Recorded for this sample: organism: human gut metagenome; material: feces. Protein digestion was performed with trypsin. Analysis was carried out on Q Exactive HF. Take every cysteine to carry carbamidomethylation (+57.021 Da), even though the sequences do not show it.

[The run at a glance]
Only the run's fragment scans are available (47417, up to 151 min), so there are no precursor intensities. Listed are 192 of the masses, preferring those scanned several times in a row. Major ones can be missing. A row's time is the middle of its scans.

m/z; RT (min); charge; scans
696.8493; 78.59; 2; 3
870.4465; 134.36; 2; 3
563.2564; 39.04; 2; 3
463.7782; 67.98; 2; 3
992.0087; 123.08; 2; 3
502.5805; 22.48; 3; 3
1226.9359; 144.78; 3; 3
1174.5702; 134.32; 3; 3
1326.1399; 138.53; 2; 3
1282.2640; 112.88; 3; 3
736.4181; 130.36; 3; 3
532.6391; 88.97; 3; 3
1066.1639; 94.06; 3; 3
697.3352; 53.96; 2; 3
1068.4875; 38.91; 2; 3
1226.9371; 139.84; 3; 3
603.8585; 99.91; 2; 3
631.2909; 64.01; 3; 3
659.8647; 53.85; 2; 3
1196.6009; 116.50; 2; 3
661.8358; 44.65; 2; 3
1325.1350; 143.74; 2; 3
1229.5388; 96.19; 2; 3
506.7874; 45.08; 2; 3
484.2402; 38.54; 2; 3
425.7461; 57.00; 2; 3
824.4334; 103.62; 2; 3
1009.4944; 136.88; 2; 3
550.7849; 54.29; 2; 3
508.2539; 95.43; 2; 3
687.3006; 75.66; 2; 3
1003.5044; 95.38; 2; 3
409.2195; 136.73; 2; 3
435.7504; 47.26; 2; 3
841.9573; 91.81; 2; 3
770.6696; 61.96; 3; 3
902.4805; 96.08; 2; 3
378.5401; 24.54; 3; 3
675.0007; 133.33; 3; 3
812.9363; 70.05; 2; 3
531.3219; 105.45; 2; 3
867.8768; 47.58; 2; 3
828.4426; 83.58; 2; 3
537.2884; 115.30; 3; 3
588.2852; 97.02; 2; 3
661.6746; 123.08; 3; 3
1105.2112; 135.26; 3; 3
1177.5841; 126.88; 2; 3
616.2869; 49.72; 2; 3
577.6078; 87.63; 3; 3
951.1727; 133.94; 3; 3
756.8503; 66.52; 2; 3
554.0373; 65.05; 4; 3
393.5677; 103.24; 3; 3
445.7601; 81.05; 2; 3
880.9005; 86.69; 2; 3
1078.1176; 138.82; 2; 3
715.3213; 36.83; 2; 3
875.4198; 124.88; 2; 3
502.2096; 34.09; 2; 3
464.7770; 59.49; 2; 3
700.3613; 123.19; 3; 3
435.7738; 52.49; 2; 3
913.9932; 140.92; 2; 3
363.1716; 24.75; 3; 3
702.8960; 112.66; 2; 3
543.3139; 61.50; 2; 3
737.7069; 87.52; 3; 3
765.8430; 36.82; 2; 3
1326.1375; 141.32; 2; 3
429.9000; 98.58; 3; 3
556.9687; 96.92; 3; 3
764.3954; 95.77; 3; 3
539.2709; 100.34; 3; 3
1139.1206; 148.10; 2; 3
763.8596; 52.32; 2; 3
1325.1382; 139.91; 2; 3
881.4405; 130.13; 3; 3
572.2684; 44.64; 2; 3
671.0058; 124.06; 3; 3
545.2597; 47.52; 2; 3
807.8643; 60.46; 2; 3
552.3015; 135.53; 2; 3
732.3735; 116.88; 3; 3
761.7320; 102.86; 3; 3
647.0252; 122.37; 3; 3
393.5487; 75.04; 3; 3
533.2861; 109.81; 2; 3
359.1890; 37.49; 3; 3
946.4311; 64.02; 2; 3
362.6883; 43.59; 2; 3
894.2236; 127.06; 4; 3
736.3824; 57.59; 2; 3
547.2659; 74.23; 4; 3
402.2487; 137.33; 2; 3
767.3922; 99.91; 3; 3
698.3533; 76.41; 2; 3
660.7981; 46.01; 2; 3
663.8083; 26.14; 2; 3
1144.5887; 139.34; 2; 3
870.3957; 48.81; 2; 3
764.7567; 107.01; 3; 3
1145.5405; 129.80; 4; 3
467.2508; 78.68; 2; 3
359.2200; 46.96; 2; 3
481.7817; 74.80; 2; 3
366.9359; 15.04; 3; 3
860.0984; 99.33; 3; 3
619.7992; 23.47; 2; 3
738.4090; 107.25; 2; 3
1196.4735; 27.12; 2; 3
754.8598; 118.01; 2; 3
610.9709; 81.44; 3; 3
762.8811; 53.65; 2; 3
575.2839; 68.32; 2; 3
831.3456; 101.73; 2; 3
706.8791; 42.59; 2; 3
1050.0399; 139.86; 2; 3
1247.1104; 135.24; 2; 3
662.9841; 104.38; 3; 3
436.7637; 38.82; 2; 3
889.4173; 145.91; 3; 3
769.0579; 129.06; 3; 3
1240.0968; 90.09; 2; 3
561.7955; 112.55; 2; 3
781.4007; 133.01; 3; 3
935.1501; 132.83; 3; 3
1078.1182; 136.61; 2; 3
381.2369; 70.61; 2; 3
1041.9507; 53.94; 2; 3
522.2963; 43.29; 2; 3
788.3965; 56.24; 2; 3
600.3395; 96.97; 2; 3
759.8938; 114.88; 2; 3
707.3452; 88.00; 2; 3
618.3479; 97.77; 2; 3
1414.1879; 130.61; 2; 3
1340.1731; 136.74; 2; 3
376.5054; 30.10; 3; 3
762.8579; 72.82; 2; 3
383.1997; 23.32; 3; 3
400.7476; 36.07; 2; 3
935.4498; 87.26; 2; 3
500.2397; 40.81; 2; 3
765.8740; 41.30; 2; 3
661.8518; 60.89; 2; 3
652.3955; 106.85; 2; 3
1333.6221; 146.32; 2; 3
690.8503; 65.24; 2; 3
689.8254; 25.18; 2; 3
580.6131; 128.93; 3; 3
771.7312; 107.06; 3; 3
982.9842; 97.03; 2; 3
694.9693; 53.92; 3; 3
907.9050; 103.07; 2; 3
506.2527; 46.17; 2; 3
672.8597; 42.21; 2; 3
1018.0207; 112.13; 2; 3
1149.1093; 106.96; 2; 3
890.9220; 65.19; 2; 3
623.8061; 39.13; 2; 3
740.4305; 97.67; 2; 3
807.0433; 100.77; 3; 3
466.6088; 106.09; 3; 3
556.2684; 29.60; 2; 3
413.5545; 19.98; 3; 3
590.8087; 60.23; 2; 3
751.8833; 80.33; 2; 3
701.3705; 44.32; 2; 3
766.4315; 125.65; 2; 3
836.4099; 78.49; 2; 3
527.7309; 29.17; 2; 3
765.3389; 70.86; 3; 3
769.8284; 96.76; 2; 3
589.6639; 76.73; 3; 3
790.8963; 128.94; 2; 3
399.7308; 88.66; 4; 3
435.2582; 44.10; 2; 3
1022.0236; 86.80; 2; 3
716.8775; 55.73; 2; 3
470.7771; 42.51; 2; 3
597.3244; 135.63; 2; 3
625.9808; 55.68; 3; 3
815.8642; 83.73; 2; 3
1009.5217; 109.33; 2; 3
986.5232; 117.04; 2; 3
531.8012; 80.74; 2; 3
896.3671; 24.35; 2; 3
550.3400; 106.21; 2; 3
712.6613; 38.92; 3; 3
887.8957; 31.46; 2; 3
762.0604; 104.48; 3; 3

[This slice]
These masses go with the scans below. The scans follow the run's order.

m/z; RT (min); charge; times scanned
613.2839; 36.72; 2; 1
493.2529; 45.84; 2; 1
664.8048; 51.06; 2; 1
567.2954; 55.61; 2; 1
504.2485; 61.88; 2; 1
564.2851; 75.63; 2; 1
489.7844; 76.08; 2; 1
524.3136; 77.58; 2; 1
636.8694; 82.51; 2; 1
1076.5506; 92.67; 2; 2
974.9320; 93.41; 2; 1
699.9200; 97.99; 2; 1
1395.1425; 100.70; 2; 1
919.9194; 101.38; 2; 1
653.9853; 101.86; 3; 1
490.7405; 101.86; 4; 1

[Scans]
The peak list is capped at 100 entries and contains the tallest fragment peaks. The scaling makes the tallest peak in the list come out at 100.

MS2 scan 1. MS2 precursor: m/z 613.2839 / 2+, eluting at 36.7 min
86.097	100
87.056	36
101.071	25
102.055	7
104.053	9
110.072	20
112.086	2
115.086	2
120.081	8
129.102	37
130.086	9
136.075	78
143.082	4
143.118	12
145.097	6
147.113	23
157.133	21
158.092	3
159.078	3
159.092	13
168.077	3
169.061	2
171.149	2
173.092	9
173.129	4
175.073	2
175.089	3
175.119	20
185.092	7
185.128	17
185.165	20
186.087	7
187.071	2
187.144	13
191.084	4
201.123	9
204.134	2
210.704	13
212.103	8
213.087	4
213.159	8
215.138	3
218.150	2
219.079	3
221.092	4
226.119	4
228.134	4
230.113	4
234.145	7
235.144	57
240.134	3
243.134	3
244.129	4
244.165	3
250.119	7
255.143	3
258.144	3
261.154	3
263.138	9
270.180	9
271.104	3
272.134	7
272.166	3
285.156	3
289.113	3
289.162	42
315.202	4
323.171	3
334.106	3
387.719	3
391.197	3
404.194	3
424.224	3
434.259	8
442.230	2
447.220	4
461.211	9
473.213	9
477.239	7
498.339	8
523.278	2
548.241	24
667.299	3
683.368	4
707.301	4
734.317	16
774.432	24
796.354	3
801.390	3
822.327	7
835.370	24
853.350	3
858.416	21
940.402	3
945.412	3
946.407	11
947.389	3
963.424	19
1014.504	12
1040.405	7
Peptide: YVQTWSGDNR (99%)
Peak labels:
87.056,immonium N
101.071,immonium Q
112.086,immonium R-NH3
136.075,immonium Y
158.092,y1-NH3
159.092,immonium W
175.119,y1
235.144,a2
263.138,b2
272.134,y2-NH3
289.162,y2
391.197,b3
461.211,y4
473.213,y8-H2O++
548.241,y5
734.317,y6
835.370,y7
945.412,y8-H2O
946.407,y8-NH3
963.424,y8

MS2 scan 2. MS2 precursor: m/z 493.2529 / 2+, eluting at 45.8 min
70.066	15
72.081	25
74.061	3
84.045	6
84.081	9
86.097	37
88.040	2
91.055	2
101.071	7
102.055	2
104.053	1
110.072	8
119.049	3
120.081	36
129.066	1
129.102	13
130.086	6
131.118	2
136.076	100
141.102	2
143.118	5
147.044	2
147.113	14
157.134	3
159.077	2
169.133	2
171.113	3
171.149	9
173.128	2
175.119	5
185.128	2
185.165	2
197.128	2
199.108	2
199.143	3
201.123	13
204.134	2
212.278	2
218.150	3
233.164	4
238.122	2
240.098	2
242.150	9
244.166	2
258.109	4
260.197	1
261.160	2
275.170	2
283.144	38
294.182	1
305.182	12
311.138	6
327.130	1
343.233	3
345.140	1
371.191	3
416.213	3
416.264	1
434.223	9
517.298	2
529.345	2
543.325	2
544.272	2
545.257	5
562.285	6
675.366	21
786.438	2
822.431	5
Peptide: YFLQESAK (99%)
Peak labels:
84.045,immonium E-H2O
84.081,immonium K-NH3
86.097,immonium L/I
101.071,immonium Q
102.055,immonium E
120.081,immonium F
129.102,y1-H2O
130.086,y1-NH3
136.076,immonium Y
147.113,y1
159.077,internal-SA
201.123,y2-NH3
218.150,y2
233.164,internal-FL-CO
240.098,internal-QE-H2O
242.150,internal-LQ
258.109,internal-QE
261.160,internal-FL
283.144,a2
305.182,y3
311.138,b2
327.130,internal-QES-H2O
345.140,internal-QES
371.191,internal-LQE
416.213,y4-H2O
434.223,y4
544.272,y5-H2O
545.257,y5-NH3
562.285,y5
675.366,y6
822.431,y7

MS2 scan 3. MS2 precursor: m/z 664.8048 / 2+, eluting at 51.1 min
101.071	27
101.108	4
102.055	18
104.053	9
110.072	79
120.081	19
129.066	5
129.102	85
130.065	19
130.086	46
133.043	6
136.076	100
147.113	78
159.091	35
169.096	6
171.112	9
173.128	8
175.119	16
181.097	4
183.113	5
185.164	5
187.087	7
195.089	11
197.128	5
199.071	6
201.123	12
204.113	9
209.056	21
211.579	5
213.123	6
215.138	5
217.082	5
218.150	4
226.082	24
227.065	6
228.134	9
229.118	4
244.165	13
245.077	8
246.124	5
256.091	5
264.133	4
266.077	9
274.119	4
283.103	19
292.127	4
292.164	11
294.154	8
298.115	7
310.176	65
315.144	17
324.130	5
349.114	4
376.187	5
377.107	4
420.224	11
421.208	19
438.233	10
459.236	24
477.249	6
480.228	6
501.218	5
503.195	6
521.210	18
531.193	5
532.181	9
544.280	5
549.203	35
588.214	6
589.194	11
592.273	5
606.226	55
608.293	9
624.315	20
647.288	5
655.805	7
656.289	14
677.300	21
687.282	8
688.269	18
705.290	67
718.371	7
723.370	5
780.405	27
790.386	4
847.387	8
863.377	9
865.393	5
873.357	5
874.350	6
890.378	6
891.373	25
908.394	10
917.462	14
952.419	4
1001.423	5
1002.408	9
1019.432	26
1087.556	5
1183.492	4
Peptide: (pyro)-QNGEHGVWQYK (99%)
Peak labels:
101.071,immonium Q
101.108,immonium K
102.055,immonium E
110.072,immonium H
129.102,y1-H2O
130.086,y1-NH3
136.076,immonium Y
147.113,y1
159.091,immonium W
195.089,internal-HG
209.056,b2-NH3
226.082,b2
264.133,internal-QY-CO
266.077,b3-NH3
283.103,b3
292.127,internal-QY
292.164,y2-H2O
294.154,internal-HGV
310.176,y2
315.144,internal-WQ
324.130,internal-GEH
420.224,y3-H2O
421.208,y3-NH3
438.233,y3
459.236,y7++
501.218,b9-H2O++
521.210,a5
531.193,b5-H2O
532.181,b5-NH3
549.203,b5
588.214,b6-H2O
589.194,b6-NH3
606.226,b6
624.315,y4
655.805,prec-H2O++
656.289,prec-NH3++
677.300,a7
687.282,b7-H2O
688.269,b7-NH3
705.290,b7
780.405,y6
863.377,a8
873.357,b8-H2O
874.350,b8-NH3
891.373,b8
917.462,y7
1001.423,b9-H2O
1002.408,b9-NH3
1019.432,b9

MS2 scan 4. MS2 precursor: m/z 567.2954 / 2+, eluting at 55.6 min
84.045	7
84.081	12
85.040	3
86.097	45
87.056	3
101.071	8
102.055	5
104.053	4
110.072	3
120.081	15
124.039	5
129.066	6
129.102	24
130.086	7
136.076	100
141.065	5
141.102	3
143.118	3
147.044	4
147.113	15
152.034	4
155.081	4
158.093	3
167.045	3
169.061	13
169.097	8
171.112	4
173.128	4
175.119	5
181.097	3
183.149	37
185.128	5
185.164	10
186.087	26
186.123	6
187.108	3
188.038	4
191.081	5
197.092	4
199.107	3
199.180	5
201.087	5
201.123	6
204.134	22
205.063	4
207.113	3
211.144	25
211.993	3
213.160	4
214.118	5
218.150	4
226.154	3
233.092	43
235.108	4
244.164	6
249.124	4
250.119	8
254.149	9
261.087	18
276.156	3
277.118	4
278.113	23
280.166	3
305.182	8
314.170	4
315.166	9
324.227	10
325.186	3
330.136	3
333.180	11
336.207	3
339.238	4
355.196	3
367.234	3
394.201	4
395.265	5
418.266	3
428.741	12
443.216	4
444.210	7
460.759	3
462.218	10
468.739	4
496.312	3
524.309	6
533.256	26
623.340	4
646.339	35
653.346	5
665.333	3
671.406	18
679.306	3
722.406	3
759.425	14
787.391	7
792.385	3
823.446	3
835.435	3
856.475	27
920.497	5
Peptide: YNPLLAEEGK (99%)
Peak labels:
84.045,immonium E-H2O
84.081,immonium K-NH3
86.097,immonium L/I
87.056,immonium N
102.055,immonium E
129.102,y1-H2O
130.086,y1-NH3
136.076,immonium Y
147.113,y1
183.149,internal-PL-CO
185.128,internal-LA
186.123,y2-H2O
187.108,y2-NH3
201.087,internal-AE
204.134,y2
211.144,internal-PL
250.119,a2
261.087,b2-NH3
278.113,b2
314.170,internal-LAE
315.166,y3-H2O
324.227,internal-PLL
325.186,internal-NPL
333.180,y3
395.265,internal-PLLA
428.741,y8++
443.216,internal-LAEE
444.210,y4-H2O
462.218,y4
524.309,internal-PLLAE
533.256,y5
646.339,y6
653.346,internal-PLLAEE
759.425,y7
856.475,y8

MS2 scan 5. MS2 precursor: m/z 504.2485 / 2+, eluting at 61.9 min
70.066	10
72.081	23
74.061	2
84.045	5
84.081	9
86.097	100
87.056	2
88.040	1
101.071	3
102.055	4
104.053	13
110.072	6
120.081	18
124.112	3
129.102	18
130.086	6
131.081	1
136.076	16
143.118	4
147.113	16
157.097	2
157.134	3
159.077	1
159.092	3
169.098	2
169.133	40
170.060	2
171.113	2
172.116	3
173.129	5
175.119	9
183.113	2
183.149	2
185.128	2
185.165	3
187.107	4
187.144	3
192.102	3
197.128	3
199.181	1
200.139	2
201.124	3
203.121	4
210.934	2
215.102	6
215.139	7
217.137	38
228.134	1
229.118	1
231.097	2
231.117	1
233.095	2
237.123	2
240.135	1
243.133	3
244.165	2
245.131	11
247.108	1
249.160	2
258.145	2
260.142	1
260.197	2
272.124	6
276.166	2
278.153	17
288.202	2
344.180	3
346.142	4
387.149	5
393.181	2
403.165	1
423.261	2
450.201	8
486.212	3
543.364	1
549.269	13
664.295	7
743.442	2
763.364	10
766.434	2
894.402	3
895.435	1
Peptide: IMVDVGDMK (99%)
Peak labels:
72.081,immonium V
84.081,immonium K-NH3
86.097,immonium L/I
88.040,immonium D
104.053,immonium M
129.102,y1-H2O
130.086,y1-NH3
147.113,y1
157.097,internal-VG
187.107,internal-VD-CO
203.121,internal-MV-CO
215.102,internal-VD
217.137,a2
231.117,internal-MV
245.131,b2
260.142,y2-H2O
272.124,internal-DVG
278.153,y2
346.142,internal-MVD
387.149,internal-DVGD
393.181,y3
403.165,internal-VGDM
450.201,y4
549.269,y5
664.295,y6
763.364,y7
894.402,y8

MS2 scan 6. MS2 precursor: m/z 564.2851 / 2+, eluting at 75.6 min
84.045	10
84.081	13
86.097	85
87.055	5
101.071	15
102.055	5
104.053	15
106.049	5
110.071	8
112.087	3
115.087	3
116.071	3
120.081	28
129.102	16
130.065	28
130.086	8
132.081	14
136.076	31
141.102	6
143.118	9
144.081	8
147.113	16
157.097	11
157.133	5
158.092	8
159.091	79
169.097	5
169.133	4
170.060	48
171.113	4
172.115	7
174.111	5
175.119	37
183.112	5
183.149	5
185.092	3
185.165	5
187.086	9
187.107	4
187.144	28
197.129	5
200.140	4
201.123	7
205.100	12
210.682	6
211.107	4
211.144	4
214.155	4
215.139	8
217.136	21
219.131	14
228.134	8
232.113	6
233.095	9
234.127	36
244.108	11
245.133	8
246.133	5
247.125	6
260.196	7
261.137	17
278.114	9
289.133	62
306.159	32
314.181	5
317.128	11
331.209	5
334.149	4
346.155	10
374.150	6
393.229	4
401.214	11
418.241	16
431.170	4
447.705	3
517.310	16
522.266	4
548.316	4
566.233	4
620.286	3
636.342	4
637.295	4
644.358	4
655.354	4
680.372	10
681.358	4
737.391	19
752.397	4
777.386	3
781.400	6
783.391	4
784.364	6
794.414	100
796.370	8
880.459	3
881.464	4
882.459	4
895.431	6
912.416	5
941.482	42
Peptide: WFGGYVSGVR (99%)
Peak labels:
112.087,immonium R-NH3
120.081,immonium F
136.076,immonium Y
158.092,y1-NH3
159.091,immonium W
175.119,y1
278.114,internal-GGY
306.159,a2
314.181,y3-NH3
331.209,y3
401.214,y4-NH3
418.241,y4
517.310,y5
680.372,y6
737.391,y7
777.386,y8-NH3
794.414,y8
941.482,y9

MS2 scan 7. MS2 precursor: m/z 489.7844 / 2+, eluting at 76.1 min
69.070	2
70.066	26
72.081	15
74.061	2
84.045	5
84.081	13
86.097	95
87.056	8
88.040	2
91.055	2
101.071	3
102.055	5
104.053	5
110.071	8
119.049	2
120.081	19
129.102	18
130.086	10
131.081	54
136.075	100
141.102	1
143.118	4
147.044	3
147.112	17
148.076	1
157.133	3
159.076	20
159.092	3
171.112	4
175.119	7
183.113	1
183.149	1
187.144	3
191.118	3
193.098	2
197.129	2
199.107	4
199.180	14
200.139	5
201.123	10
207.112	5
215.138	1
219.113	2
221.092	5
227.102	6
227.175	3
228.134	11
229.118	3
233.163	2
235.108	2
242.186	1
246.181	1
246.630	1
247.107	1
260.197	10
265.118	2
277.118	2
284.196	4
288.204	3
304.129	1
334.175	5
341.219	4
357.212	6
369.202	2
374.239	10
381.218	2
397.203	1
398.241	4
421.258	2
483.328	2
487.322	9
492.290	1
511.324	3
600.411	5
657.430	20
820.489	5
Peptide: SAYGLLNLK (99%)
Peak labels:
84.081,immonium K-NH3
86.097,immonium L/I
87.056,immonium N
129.102,y1-H2O
130.086,y1-NH3
131.081,a2
136.075,immonium Y
143.118,internal-GL-CO
147.112,y1
159.076,b2
171.112,internal-GL
193.098,internal-YG-CO
199.180,internal-LL-CO
200.139,internal-LN-CO
207.112,internal-AY-CO
221.092,internal-YG
227.175,internal-LL
228.134,internal-LN
235.108,internal-AY
242.186,y2-H2O
260.197,y2
284.196,internal-GLL
304.129,b3-H2O
334.175,internal-YGL
341.219,internal-LLN
357.212,y3-NH3
374.239,y3
398.241,internal-GLLN
487.322,y4
600.411,y5
657.430,y6
820.489,y7

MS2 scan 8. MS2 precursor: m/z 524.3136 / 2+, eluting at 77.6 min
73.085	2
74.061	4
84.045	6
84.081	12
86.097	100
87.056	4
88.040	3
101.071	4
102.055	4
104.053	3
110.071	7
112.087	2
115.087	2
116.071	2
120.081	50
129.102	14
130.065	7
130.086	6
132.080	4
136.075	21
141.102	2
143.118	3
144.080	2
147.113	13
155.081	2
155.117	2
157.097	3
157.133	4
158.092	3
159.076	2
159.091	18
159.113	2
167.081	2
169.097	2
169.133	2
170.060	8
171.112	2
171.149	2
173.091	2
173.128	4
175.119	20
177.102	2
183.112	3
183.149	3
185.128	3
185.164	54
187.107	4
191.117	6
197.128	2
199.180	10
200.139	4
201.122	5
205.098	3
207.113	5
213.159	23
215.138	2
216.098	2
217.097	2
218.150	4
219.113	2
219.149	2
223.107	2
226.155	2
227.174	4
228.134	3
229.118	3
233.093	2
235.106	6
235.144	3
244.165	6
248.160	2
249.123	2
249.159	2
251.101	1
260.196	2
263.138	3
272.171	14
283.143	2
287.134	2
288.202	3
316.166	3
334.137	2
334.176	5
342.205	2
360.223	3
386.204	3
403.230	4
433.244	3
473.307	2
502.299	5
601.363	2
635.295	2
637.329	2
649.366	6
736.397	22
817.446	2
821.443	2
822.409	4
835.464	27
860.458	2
Peptide: VIVSFVVER (99%)
Peak labels:
84.045,immonium E-H2O
86.097,immonium L/I
102.055,immonium E
112.087,immonium R-NH3
120.081,immonium F
158.092,y1-NH3
159.113,internal-VS-CO
169.097,internal-VS-H2O
175.119,y1
185.164,a2
187.107,internal-VS
201.122,internal-VE-CO
207.113,internal-SF-CO
213.159,b2
217.097,internal-SF-H2O
229.118,internal-VE
235.106,internal-SF
287.134,y2-NH3
316.166,internal-VSF-H2O
334.176,internal-VSF
386.204,y3-NH3
403.230,y3
433.244,internal-VSFV
502.299,y4
649.366,y5
736.397,y6
835.464,y7

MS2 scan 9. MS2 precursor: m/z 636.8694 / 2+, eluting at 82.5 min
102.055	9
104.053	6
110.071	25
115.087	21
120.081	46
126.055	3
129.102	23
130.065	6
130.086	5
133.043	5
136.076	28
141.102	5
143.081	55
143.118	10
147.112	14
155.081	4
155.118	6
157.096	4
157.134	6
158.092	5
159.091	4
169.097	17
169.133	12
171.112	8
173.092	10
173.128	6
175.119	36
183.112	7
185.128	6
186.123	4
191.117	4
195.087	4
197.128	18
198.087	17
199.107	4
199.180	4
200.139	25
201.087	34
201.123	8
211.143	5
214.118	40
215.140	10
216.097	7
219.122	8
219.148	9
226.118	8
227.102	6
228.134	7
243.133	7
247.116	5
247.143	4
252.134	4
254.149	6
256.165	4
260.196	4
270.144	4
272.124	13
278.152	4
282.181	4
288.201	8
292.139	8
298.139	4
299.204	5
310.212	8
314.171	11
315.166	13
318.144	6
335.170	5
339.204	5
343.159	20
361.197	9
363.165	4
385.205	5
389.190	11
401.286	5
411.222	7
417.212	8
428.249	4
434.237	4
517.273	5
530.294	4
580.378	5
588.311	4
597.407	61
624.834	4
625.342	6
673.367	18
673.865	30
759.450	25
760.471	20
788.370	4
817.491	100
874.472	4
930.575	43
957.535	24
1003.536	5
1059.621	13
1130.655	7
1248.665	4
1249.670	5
Peptide: AAAELGYPVIIR (99%)
Peak labels:
102.055,immonium E
115.087,a2
136.076,immonium Y
143.081,b2
158.092,y1-NH3
175.119,y1
186.123,a3
214.118,b3
272.124,internal-AAE
288.201,y2
310.212,internal-PVI
314.171,internal-AEL
315.166,a4
318.144,internal-GYP
343.159,b4
385.205,internal-AAEL
401.286,y3
417.212,internal-GYPV
580.378,y5-NH3
597.407,y5
760.471,y6
817.491,y7
930.575,y8
1059.621,y9
1130.655,y10

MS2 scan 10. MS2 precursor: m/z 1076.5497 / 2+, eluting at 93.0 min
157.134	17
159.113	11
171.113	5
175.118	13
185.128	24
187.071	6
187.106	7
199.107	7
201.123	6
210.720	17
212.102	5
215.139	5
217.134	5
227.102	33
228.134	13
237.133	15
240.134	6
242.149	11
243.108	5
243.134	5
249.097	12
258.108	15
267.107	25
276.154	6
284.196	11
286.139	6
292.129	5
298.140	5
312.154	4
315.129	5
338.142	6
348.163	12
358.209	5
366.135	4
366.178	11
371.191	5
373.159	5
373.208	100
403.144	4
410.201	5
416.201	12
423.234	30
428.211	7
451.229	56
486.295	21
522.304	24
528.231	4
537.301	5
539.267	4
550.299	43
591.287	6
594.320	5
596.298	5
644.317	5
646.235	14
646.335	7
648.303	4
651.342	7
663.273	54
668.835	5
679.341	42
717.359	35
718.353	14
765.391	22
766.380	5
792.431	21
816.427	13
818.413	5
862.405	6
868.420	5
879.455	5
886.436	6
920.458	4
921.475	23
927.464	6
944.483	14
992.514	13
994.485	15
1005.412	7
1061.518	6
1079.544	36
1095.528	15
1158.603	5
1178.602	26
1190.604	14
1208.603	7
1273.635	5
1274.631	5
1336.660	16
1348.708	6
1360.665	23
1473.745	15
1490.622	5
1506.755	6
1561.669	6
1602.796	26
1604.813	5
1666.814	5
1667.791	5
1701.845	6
Peptide: LAEHVELSDTIQVACLPEK (99%)
Peak labels:
157.134,a2
171.113,internal-VA
185.128,b2
199.107,internal-PE-CO
201.123,internal-LS
215.139,internal-TI
227.102,internal-PE
228.134,internal-QV
237.133,internal-HV
242.149,internal-IQ
243.134,internal-EL
249.097,internal-EH-H2O
267.107,internal-EH
276.154,y2
338.142,internal-AEH
348.163,internal-EHV-H2O
366.178,internal-EHV
373.208,y3
423.234,a4
451.229,b4
486.295,y4
522.304,a5
539.267,b10-H2O++
550.299,b5
646.335,y5
651.342,a6
668.835,b12++
679.341,b6
717.359,y6
792.431,b7
816.427,y7
879.455,b8
927.464,y8-NH3
944.483,y8
994.485,b9
1095.528,b10
1158.603,y10
1190.604,b11-H2O
1208.603,b11
1273.635,y11
1274.631,y11 iso1
1336.660,b12
1360.665,y12
1473.745,y13
1506.755,b14
1602.796,y14
1666.814,b15
1701.845,y15

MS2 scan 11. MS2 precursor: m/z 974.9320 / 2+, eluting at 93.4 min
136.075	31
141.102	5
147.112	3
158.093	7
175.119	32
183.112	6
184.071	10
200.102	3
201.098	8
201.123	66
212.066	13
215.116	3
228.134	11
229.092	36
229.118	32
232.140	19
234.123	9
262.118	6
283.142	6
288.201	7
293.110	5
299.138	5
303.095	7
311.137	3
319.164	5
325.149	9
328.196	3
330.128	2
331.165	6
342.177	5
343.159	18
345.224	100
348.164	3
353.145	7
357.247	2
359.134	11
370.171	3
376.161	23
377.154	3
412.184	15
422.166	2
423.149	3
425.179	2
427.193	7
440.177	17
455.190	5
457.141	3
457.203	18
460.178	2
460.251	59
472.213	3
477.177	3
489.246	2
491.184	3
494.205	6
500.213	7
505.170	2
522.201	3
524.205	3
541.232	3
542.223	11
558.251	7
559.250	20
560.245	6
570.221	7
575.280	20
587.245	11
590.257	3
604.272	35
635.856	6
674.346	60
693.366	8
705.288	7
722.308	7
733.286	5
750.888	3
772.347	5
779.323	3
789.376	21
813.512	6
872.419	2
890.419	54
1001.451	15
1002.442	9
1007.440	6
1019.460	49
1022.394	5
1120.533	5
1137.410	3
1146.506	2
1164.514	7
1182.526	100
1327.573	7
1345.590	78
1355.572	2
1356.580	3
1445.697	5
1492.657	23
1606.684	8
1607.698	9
Peptide: DLNNFYYETDVDDLGR (99%)
Peak labels:
136.075,immonium Y
158.093,y1-NH3
175.119,y1
201.098,internal-NN-CO
201.123,a2
215.116,y2-NH3
228.134,internal-LN
229.092,internal-NN
229.118,b2
232.140,y2
234.123,internal-NF-CO
262.118,internal-NF
283.142,internal-FY-CO
293.110,internal-YE
311.137,internal-FY
325.149,b3-H2O
328.196,y3-NH3
330.128,internal-DVD
342.177,internal-LNN
343.159,b3
345.224,y3
376.161,internal-NNF
425.179,internal-NFY
440.177,b4-NH3
457.203,b4
460.251,y4
489.246,internal-LNNF
558.251,y5-NH3
575.280,y5
587.245,b5-NH3
604.272,b5
674.346,y6
772.347,y7-NH3
789.376,y7
890.419,y8
1001.451,y9-H2O
1002.442,y9-NH3
1019.460,y9
1164.514,y10-H2O
1182.526,y10
1327.573,y11-H2O
1345.590,y11
1356.580,b11-H2O
1492.657,y12

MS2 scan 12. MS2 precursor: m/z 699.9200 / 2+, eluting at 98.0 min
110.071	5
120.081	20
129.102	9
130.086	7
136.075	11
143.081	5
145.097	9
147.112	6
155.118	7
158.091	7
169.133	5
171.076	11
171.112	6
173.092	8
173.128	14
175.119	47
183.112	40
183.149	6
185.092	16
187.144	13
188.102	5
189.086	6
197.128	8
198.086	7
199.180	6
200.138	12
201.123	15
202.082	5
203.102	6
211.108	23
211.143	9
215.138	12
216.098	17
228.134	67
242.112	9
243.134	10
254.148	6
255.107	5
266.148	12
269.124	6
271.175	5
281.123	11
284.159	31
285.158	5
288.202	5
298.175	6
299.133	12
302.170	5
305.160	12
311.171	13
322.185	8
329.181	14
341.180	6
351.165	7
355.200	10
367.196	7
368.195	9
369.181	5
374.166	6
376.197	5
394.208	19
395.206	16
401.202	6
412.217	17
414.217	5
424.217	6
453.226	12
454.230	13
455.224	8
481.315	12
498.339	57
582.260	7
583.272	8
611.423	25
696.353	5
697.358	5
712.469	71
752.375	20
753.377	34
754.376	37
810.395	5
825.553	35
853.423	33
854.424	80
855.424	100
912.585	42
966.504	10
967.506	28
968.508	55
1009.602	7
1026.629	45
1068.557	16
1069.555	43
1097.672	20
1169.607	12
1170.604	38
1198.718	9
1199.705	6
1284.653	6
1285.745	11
Peptide: not identified

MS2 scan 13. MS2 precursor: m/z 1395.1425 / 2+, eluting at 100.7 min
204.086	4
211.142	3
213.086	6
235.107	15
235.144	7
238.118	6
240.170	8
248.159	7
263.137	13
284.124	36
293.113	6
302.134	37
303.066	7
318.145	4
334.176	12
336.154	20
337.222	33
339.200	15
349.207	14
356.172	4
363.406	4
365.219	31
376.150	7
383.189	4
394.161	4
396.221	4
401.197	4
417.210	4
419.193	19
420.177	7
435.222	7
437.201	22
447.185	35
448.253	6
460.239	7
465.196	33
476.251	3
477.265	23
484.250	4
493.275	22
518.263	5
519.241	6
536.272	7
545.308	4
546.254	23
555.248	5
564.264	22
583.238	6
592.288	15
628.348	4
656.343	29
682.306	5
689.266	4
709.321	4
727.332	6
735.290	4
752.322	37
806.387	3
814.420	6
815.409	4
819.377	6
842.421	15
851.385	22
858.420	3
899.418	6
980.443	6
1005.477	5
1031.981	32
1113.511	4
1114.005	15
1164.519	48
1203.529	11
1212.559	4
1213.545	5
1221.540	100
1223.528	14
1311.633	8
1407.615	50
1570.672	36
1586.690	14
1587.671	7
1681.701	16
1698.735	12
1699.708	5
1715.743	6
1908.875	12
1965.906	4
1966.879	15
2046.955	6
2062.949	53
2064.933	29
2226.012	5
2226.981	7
Peptide: ETAYVYPGPIQYWGPSEVCDQTTK (99%)
Peak labels:
211.142,internal-PI
213.086,b2-H2O
235.107,internal-AY
235.144,internal-YV-CO
248.159,y2
263.137,internal-YV
284.124,b3-H2O
302.134,b3
318.145,internal-YPG
334.176,internal-AYV
336.154,internal-TAY
339.200,internal-PIQ
349.207,y3
365.219,internal-PGPI
396.221,internal-GPIQ
417.210,internal-VYPG
435.222,internal-TAYV
437.201,a4
447.185,b4-H2O
460.239,y4-NH3
465.196,b4
477.265,y4
493.275,internal-PGPIQ
536.272,a5
546.254,b5-H2O
564.264,b5
592.288,y5
656.343,internal-PGPIQY
709.321,b6-H2O
727.332,b6
735.290,y6-NH3
752.322,y6
851.385,y7
980.443,y8
1031.981,y18++
1113.511,y19++
1164.519,y10
1203.529,y11-H2O
1221.540,y11
1407.615,y12
1570.672,y13
1681.701,y14-NH3
1698.735,y14
1908.875,y16
1965.906,y17
2062.949,y18
2226.012,y19

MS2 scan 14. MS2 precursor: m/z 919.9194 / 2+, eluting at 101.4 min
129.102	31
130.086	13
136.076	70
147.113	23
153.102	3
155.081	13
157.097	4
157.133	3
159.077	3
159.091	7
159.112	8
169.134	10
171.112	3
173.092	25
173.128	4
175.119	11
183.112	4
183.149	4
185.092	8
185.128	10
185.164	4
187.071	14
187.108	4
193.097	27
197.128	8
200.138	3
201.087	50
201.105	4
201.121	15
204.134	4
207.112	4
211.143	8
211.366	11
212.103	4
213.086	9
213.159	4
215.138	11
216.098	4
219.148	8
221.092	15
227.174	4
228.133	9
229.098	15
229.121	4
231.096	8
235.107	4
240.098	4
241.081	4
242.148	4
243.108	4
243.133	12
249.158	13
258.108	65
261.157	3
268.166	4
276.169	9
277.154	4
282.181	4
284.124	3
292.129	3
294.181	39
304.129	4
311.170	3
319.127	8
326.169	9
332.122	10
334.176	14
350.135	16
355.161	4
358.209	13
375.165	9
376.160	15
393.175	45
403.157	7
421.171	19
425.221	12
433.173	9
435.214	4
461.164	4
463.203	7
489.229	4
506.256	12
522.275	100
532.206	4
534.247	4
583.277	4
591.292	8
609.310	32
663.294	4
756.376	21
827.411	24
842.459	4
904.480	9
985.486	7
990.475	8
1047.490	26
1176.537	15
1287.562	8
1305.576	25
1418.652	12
Peptide: AEGYIEEGYAFSPMFK (99%)
Peak labels:
129.102,y1-H2O
130.086,y1-NH3
136.076,immonium Y
147.113,y1
157.097,internal-SP-CO
159.077,internal-EG-CO
173.092,a2
185.092,internal-SP
187.071,internal-EG
193.097,internal-GY-CO
201.087,b2
201.105,internal-PM-CO
207.112,internal-YA-CO
215.138,internal-IE-CO
221.092,internal-GY
229.098,internal-PM
235.107,internal-YA
240.098,b3-H2O
243.133,internal-IE
258.108,b3
276.169,y2-H2O
277.154,y2-NH3
292.129,internal-GYA
294.181,y2
332.122,internal-EGY-H2O
334.176,internal-GYI
350.135,internal-EGY
393.175,a4
403.157,b4-H2O
421.171,b4
425.221,y3
463.203,internal-FSPM
522.275,y4
591.292,y5-H2O
609.310,y5
663.294,b6
756.376,y6
827.411,y7
990.475,y8
1047.490,y9
1176.537,y10
1287.562,y11-H2O
1305.576,y11
1418.652,y12

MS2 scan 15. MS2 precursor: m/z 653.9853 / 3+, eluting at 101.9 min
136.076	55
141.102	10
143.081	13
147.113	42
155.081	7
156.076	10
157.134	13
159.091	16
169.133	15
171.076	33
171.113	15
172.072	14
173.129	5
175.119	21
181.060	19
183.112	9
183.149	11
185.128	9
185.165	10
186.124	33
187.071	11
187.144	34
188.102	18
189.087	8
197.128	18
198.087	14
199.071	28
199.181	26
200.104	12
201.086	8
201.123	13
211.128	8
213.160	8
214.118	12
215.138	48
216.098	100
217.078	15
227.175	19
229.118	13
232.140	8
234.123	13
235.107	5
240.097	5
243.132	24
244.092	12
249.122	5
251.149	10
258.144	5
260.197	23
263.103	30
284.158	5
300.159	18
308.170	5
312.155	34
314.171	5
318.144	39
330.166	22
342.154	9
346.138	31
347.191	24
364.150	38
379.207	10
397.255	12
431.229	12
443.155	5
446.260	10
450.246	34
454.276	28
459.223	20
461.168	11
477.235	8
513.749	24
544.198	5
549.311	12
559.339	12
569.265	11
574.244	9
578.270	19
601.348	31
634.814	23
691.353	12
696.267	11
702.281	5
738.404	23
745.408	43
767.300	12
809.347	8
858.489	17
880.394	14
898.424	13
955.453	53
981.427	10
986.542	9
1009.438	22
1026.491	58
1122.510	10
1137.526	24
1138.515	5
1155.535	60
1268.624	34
Peptide: TNFDTLLEAGCHFGHLK (99%)
Peak labels:
147.113,y1
188.102,a2
198.087,b2-H2O
199.071,b2-NH3
216.098,b2
260.197,y2
308.170,internal-GHL
312.155,internal-DTL-H2O
314.171,internal-LEA
330.166,internal-DTL
342.154,internal-HFG
346.138,b3-NH3
364.150,internal-FDT
397.255,y3
454.276,y4
461.168,b4-NH3
477.235,internal-FDTL
513.749,y9++
569.265,y10-H2O++
578.270,y10++
601.348,y5
634.814,y11++
691.353,y12++
738.404,y6
955.453,y8
1026.491,y9
1137.526,y10-H2O
1138.515,y10-NH3
1155.535,y10
1268.624,y11

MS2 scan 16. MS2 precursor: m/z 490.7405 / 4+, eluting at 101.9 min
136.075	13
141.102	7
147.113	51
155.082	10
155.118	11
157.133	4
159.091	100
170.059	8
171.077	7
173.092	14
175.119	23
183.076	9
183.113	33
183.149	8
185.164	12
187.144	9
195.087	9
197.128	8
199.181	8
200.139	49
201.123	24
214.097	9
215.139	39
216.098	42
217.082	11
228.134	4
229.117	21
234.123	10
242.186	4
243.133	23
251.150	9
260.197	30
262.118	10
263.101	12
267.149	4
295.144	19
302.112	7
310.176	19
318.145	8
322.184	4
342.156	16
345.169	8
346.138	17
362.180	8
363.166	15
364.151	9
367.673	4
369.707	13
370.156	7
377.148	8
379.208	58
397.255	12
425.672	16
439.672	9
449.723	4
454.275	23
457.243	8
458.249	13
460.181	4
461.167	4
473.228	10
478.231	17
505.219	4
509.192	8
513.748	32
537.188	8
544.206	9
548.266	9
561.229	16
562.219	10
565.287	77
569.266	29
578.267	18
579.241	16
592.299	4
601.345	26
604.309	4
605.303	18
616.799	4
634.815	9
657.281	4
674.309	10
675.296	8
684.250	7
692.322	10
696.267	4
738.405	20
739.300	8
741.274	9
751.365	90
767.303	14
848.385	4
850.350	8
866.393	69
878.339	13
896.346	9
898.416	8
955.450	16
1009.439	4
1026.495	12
The same neutral mass as scan 15, in a different charge state and at about the same time. Shared peaks include that scan's y4, y5, y6, y8, y9, y9++, y10++ and y11++.
Peptide: TNFDTLLEAGCHFGHLK (99%)
Peak labels:
147.113,y1
201.123,y5+++
216.098,b2
242.186,y2-H2O
260.197,y2
342.156,internal-HFG
346.138,b3-NH3
363.166,b3
364.151,internal-FDT
369.707,y6++
377.148,internal-NFD
397.255,y3
449.723,y7++
454.275,y4
460.181,b4-H2O
461.167,b4-NH3
478.231,y8++
513.748,y9++
561.229,b5-H2O
562.219,b5-NH3
569.266,y10-H2O++
578.267,y10++
579.241,b5
601.345,y5
634.815,y11++
674.309,b6-H2O
675.296,b6-NH3
692.322,b6
738.405,y6
898.416,b16-H2O++
955.450,y8
1026.495,y9

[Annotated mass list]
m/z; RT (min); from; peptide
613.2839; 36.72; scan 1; YVQTWSGDNR
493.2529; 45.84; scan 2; YFLQESAK
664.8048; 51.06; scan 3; (pyro)-QNGEHGVWQYK
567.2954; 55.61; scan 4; YNPLLAEEGK
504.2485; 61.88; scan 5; IMVDVGDMK
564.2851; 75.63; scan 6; WFGGYVSGVR
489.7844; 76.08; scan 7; SAYGLLNLK
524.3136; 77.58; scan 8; VIVSFVVER
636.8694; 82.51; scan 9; AAAELGYPVIIR
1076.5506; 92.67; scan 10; LAEHVELSDTIQVACLPEK
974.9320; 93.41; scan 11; DLNNFYYETDVDDLGR
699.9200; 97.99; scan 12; unlabelled
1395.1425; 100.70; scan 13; ETAYVYPGPIQYWGPSEVCDQTTK
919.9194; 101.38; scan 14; AEGYIEEGYAFSPMFK
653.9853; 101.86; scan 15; TNFDTLLEAGCHFGHLK
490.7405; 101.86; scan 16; TNFDTLLEAGCHFGHLK